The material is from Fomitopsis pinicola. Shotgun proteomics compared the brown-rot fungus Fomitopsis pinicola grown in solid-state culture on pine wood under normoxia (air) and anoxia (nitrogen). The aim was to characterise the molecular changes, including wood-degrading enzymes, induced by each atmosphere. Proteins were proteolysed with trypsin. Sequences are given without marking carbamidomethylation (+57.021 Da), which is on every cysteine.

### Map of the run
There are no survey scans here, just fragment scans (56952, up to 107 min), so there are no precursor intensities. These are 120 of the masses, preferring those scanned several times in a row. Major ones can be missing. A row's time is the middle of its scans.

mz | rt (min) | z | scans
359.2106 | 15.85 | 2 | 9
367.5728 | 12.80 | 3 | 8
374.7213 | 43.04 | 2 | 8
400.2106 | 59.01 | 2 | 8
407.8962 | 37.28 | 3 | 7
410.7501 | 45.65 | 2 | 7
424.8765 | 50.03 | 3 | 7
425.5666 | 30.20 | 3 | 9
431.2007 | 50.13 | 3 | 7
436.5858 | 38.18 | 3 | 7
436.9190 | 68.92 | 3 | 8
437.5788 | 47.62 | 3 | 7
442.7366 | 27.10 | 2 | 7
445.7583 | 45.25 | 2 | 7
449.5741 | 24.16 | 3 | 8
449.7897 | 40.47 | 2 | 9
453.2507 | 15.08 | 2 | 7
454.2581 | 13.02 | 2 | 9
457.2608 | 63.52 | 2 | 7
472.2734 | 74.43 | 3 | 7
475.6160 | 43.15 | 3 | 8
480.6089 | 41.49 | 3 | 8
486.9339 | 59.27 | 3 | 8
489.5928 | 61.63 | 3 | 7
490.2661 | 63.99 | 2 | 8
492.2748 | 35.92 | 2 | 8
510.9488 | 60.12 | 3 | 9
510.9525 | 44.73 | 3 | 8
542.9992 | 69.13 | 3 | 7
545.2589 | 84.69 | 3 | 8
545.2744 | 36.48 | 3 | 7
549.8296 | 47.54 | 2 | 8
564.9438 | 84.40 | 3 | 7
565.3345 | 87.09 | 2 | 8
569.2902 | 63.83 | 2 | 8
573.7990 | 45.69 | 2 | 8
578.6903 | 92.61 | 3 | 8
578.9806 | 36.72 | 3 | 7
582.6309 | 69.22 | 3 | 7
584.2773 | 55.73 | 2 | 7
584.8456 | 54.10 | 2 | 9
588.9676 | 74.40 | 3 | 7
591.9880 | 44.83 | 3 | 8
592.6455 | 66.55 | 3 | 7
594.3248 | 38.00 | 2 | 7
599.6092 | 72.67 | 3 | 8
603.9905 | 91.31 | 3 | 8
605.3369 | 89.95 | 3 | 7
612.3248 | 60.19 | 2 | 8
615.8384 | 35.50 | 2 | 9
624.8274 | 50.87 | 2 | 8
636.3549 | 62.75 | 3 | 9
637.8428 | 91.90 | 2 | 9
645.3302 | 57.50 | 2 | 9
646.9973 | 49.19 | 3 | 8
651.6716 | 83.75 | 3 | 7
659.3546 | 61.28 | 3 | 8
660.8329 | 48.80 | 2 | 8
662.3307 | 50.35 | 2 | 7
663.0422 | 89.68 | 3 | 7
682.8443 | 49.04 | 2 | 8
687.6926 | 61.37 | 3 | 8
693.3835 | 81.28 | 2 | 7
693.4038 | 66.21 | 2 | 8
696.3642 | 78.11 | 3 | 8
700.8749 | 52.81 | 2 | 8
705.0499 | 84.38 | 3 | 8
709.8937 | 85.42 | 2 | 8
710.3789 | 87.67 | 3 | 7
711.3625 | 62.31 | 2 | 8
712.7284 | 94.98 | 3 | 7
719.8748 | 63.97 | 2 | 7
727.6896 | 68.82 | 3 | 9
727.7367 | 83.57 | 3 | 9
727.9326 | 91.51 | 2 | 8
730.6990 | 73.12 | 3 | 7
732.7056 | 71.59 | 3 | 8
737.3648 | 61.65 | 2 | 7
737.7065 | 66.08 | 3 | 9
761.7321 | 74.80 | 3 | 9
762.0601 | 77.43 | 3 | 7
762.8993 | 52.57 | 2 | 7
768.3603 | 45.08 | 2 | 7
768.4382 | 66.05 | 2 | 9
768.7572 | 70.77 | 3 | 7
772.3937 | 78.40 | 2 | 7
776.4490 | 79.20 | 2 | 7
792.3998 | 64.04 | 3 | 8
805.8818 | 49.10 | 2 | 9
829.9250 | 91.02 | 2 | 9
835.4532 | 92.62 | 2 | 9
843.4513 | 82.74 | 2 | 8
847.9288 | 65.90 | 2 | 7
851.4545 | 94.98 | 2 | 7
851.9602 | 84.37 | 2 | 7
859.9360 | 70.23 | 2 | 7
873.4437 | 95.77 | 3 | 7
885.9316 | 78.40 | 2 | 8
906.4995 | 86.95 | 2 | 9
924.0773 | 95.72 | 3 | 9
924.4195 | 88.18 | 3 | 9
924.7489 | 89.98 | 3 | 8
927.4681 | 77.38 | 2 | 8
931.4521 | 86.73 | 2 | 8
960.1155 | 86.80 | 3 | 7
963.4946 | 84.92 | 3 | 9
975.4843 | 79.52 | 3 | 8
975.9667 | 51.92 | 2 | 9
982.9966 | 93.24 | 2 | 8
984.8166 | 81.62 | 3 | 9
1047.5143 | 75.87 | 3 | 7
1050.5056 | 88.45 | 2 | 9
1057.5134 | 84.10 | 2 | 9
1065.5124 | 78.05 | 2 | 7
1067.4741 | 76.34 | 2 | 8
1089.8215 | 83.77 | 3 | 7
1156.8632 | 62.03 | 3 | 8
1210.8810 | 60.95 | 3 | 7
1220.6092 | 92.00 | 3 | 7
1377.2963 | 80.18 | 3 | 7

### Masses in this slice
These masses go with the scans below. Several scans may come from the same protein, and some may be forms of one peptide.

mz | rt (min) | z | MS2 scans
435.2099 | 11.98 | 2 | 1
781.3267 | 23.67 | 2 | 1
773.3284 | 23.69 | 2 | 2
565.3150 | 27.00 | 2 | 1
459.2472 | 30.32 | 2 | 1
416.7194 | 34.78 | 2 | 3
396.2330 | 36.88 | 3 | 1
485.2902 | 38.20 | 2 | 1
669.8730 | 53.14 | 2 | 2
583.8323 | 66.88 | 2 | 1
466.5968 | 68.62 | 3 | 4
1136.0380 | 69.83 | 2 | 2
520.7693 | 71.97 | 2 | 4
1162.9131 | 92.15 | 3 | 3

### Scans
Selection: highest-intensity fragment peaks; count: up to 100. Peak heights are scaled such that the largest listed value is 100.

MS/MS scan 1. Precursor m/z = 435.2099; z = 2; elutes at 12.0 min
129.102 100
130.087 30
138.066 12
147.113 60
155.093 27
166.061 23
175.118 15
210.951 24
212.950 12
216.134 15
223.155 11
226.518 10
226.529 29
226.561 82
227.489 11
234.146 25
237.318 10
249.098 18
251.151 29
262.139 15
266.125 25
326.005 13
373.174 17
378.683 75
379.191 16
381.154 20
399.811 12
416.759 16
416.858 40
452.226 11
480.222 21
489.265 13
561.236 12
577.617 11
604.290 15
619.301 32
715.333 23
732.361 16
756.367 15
ID: HQDVQDK [99%]
Labelled peaks: 129.102 (y1-H2O); 147.113 (y1); 130.087 (y1-NH3); 266.125 (b2); 715.333 (y6-NH3); 480.222 (b4); 381.154 (b3); 249.098 (b2-NH3); 373.174 (y3-NH3); 732.361 (y6); 604.290 (y5); 262.139 (y2); 489.265 (y4); 452.226 (a4)

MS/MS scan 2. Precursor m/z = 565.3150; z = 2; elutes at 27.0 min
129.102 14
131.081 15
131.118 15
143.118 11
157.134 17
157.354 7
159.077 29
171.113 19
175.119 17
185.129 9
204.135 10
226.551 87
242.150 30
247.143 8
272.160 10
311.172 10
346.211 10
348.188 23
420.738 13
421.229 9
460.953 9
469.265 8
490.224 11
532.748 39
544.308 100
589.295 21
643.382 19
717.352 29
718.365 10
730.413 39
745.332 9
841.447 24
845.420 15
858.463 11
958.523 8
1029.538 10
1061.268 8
ID: SALQSVPVGSGK [99%]
Labelled peaks: 544.308 (y6); 730.413 (y8); 242.150 (internal LQ); 159.077 (b2); 841.447 (y9-NH3); 348.188 (y4); 643.382 (y7); 157.134 (internal AL-CO); 131.081 (a2); 129.102 (y1-H2O); 420.738 (y9-H2O 2+); 858.463 (y9); 272.160 (b3); 204.135 (y2); 421.229 (y9-NH3 2+); 185.129 (internal AL)

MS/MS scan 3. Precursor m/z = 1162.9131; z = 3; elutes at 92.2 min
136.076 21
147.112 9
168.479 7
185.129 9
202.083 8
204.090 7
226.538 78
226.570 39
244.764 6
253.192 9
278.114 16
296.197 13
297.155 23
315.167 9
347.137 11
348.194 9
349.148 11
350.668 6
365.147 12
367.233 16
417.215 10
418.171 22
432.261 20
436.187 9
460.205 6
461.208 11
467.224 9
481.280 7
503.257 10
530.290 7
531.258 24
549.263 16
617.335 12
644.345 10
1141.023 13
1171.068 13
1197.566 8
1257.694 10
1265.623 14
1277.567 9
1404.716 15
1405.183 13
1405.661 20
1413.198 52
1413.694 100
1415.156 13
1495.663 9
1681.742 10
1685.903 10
ID: IAYNSIPAQSTPDWWAHQYLQQTNQIWVK [90%]
Labelled peaks: 1413.694 (y23 2+ M+1); 1413.198 (y23 2+); 531.258 (b5-H2O); 297.155 (internal PAQ); 136.076 (immonium Y); 432.261 (y3); 549.263 (b5); 1171.068 (y18 2+); 365.147 (internal YNS); 347.137 (internal YNS-H2O); 644.345 (b6-H2O); 1685.903 (y13); 1257.694 (y10); 348.194 (b3); 147.112 (y1); 185.129 (b2); 315.167 (internal NSI)

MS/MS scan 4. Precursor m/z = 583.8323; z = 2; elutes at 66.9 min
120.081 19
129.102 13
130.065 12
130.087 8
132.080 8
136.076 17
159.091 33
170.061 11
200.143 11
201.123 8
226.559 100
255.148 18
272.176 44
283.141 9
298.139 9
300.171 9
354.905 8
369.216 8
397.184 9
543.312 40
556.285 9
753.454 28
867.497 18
ID: WLNPLPEAVK [90%]
Labelled peaks: 272.176 (a2); 543.312 (y5); 159.091 (immonium W); 753.454 (y7); 867.497 (y8); 129.102 (y1-H2O); 397.184 (b3-NH3); 300.171 (b2); 298.139 (internal PEA); 130.087 (y1-NH3)

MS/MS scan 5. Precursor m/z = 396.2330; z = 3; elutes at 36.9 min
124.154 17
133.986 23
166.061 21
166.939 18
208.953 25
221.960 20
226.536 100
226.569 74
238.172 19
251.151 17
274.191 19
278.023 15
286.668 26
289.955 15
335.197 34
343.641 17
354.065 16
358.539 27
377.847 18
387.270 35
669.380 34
ID: LHAPVPHLFR [90%]
Labelled peaks: 335.197 (y5 2+); 669.380 (y5); 358.539 (y9 3+); 286.668 (y4 2+); 251.151 (b2)

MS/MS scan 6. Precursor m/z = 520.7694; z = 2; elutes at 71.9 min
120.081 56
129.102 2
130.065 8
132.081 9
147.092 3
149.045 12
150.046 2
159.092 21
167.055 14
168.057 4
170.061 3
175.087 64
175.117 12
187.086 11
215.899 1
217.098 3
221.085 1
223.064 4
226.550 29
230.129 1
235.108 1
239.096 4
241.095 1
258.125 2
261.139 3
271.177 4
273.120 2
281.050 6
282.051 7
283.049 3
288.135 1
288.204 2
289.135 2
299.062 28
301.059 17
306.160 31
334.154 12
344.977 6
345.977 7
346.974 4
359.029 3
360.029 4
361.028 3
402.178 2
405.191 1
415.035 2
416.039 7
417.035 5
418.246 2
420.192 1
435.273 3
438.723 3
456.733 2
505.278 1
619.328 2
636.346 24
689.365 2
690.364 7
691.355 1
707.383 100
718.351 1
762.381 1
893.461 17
ID: FWANSFLR [99%]
Labelled peaks: 707.383 (y6); 120.081 (immonium F); 306.160 (a2); 636.346 (y5); 159.092 (immonium W); 893.461 (y7); 334.154 (b2); 175.117 (y1); 690.364 (y6-NH3); 271.177 (y2-NH3); 438.723 (y7-NH3 2+); 217.098 (internal SF-H2O); 435.273 (y3); 273.120 (internal ANS); 258.125 (internal WA); 288.204 (y2); 689.365 (y6-H2O); 418.246 (y3-NH3); 230.129 (internal WA-CO); 235.108 (internal SF); 505.278 (y4-NH3); 405.191 (b3)

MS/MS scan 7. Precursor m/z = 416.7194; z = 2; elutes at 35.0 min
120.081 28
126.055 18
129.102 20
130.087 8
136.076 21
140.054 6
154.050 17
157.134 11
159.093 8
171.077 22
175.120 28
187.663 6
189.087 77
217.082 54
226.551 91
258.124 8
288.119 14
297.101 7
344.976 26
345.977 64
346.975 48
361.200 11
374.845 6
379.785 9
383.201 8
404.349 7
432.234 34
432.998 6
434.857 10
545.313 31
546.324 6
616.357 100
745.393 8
ID: SEALAWR [99%]
Labelled peaks: 616.357 (y5); 189.087 (a2); 217.082 (b2); 432.234 (y3); 545.313 (y4); 175.120 (y1); 288.119 (b3); 361.200 (y2); 258.124 (internal AW); 159.093 (immonium W); 745.393 (y6)

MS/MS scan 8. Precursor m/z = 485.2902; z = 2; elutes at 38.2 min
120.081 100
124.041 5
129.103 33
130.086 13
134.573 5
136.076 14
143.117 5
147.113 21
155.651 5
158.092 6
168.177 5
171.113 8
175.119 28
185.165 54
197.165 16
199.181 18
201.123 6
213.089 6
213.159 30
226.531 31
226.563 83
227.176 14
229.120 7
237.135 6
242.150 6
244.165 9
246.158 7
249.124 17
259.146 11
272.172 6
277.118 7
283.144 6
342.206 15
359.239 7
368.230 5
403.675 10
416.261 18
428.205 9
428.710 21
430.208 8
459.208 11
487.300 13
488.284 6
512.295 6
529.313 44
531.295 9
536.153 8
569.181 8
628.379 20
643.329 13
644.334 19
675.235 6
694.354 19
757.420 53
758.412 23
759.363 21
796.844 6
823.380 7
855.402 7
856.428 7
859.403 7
ID: LVEVPTGVR [65%]
Labelled peaks: 185.165 (a2); 757.420 (y7); 529.313 (y5); 213.159 (b2); 175.119 (y1); 628.379 (y6); 342.206 (b3); 158.092 (y1-NH3)

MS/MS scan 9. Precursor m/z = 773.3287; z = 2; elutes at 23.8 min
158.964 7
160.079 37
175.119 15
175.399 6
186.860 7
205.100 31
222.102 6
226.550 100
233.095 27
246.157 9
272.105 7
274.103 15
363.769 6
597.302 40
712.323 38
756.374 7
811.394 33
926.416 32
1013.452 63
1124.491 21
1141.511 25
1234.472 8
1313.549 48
ID: MTGDQSDVDSTYAR [99%]
Labelled peaks: 1013.452 (y9); 1313.549 (y12); 597.302 (y5); 712.323 (y6); 811.394 (y7); 926.416 (y8); 205.100 (a2); 233.095 (b2); 1141.511 (y10); 1124.491 (y10-NH3); 175.119 (y1); 274.103 (internal TGD); 246.157 (y2); 272.105 (b3-H2O)

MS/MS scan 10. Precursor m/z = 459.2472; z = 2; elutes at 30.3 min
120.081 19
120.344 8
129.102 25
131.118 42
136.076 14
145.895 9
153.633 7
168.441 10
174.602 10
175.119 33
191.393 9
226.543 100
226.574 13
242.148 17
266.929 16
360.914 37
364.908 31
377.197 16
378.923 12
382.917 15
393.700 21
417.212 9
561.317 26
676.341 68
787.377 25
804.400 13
ID: LQDAIAMR [95%]
Labelled peaks: 676.341 (y6); 175.119 (y1); 561.317 (y5); 787.377 (y7-NH3); 393.700 (y7-H2O 2+); 242.148 (b2); 377.197 (y3); 804.400 (y7)

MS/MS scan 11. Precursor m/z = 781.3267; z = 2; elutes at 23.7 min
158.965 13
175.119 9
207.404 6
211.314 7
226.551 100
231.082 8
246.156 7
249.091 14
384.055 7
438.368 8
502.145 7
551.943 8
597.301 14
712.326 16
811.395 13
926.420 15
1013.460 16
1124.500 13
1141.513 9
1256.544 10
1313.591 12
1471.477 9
Compared with scan 9, the neutral mass is about 16.00 Da heavier. Shared peaks include scan 9's y1, y2, y5, y6, y7, y8, y9 and y10. Shifted by that mass: that scan's b2 to 249.091.
ID: M[Oxidation]TGDQSDVDSTYAR [99%]
Labelled peaks: 1013.460 (y9); 712.326 (y6); 926.420 (y8); 249.091 (b2); 597.301 (y5); 1124.500 (y10-NH3); 811.395 (y7); 1256.544 (y11); 175.119 (y1); 1141.513 (y10); 231.082 (b2-H2O); 246.156 (y2)

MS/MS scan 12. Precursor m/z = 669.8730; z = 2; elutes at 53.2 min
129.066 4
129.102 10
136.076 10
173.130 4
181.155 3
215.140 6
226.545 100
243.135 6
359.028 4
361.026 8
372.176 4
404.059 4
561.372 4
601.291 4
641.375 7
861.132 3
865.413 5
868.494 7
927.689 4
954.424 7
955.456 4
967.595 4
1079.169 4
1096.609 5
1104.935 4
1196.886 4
ID: IEEVNLQGPALR [90%]
Labelled peaks: 868.494 (y8); 641.375 (y6); 243.135 (b2); 215.140 (a2); 1096.609 (y10); 372.176 (b3)

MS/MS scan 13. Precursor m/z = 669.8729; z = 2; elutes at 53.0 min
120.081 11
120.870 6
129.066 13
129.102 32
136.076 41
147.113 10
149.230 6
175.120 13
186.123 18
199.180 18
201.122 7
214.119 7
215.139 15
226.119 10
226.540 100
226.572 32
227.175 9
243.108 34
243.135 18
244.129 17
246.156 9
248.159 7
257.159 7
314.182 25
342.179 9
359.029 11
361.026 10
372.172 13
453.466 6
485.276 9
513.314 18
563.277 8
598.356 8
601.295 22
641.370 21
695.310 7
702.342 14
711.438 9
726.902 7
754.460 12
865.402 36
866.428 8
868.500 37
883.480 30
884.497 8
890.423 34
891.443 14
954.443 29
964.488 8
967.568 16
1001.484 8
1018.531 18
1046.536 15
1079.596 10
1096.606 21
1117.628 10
Same precursor as scan 12 and at about the same time. The peaks in common include that scan's b2, b3, y6, y8 and y10.
ID: IEEVNLQGPALR [99%]
Labelled peaks: 868.500 (y8); 641.370 (y6); 1096.606 (y10); 243.135 (b2); 513.314 (y5); 967.568 (y9); 215.139 (a2); 175.120 (y1); 372.172 (b3); 754.460 (y7); 1079.596 (y10-NH3); 226.119 (internal GPA); 866.428 (b8-NH3)
Likely co-fragmented peptide: LLRPTMGNYVYTPEEAR (3+), giving 227.175 (b2); 246.156 (y2); 601.295 (y5); 702.342 (y6); 865.402 (y7); 883.480 (b8)

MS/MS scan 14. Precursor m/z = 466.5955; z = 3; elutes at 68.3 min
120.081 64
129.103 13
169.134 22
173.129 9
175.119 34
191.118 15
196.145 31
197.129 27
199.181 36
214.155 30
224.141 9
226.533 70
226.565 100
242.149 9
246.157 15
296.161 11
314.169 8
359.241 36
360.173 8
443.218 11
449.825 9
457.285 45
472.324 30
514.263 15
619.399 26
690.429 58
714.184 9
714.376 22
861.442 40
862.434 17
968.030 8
ID: LLNPVFSIAHMR [99%]
Labelled peaks: 120.081 (immonium F); 861.442 (y7); 199.181 (a2); 175.119 (y1); 714.376 (y6); 514.263 (y4); 443.218 (y3); 314.169 (y5 2+)

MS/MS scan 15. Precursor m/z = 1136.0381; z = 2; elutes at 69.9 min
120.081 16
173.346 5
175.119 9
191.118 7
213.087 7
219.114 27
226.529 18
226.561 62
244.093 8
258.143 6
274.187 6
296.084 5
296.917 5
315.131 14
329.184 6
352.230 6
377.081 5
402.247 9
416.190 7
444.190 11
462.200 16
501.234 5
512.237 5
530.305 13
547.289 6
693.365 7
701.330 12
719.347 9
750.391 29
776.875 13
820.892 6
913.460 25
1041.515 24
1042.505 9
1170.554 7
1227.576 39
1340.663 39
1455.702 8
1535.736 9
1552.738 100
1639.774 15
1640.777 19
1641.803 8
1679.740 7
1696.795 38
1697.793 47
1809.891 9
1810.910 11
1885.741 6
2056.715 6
ID: FAAGDLGSPDLGEQYGYQQVR [99%]
Labelled peaks: 1552.738 (y13); 1697.793 (y15 M+1); 1227.576 (y10); 1340.663 (y11); 1696.795 (y15); 750.391 (y6); 219.114 (b2); 913.460 (y7); 1041.515 (y8); 1640.777 (y14 M+1); 120.081 (immonium F); 462.200 (b5); 1639.774 (y14); 315.131 (internal GEQ); 776.875 (y13 2+); 530.305 (y4); 701.330 (b8-H2O); 1810.910 (y16 M+1); 444.190 (b5-H2O); 175.119 (y1); 402.247 (y3); 1809.891 (y16); 244.093 (internal AGD); 1455.702 (y12); 1170.554 (y9); 693.365 (y5); 213.087 (internal PD); 191.118 (a2); 274.187 (y2); 258.143 (internal LGS); 512.237 (internal PDLGE)

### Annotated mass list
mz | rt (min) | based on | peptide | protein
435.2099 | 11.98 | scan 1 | HQDVQDK | Cytochrome P450 (S8DN50)
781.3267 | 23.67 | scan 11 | M[Oxidation]TGDQSDVDSTYAR | DUF1680-domain-containing protein (S8DJ47)
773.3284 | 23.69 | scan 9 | MTGDQSDVDSTYAR | DUF1680-domain-containing protein (S8DJ47)
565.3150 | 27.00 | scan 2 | SALQSVPVGSGK | DUF1680-domain-containing protein (S8DJ47)
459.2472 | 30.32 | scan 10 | LQDAIAMR | Cytochrome P450 (S8DN50)
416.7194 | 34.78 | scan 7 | SEALAWR | DUF1680-domain-containing protein (S8DJ47)
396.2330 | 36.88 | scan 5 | LHAPVPHLFR | Cytochrome P450 (S8DN50)
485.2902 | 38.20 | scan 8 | LVEVPTGVR (uncertain) | Amidase domain-containing protein (S8EG58), if the peptide is right
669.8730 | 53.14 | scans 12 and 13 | IEEVNLQGPALR | Amidase domain-containing protein (S8EG58)
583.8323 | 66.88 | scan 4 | WLNPLPEAVK | a variant or close relative of Cytochrome P450 (S8DN50)
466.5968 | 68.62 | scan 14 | LLNPVFSIAHMR | Cytochrome P450 (S8DN50)
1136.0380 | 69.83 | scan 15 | FAAGDLGSPDLGEQYGYQQVR | DUF1680-domain-containing protein (S8DJ47)
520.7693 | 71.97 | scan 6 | FWANSFLR | DUF1680-domain-containing protein (S8DJ47)
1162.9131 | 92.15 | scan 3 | IAYNSIPAQSTPDWWAHQYLQQTNQIWVK | DUF1680-domain-containing protein (S8DJ47)

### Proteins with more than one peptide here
- Scans 1, 4, 5, 10 and 14: 5 peptides of Cytochrome P450 (FOMPIDRAFT_1026044, S8DN50, Fomitopsis schrenkii) or of its close relatives.
- Scans 2, 3, 6, 7, 9, 11 and 15: 6 peptides of DUF1680-domain-containing protein (FOMPIDRAFT_1063456, S8DJ47, Fomitopsis schrenkii). These scans cover residues 192-212, 285-305, 366-394, 432-439 and 522-533 of its 704 residues.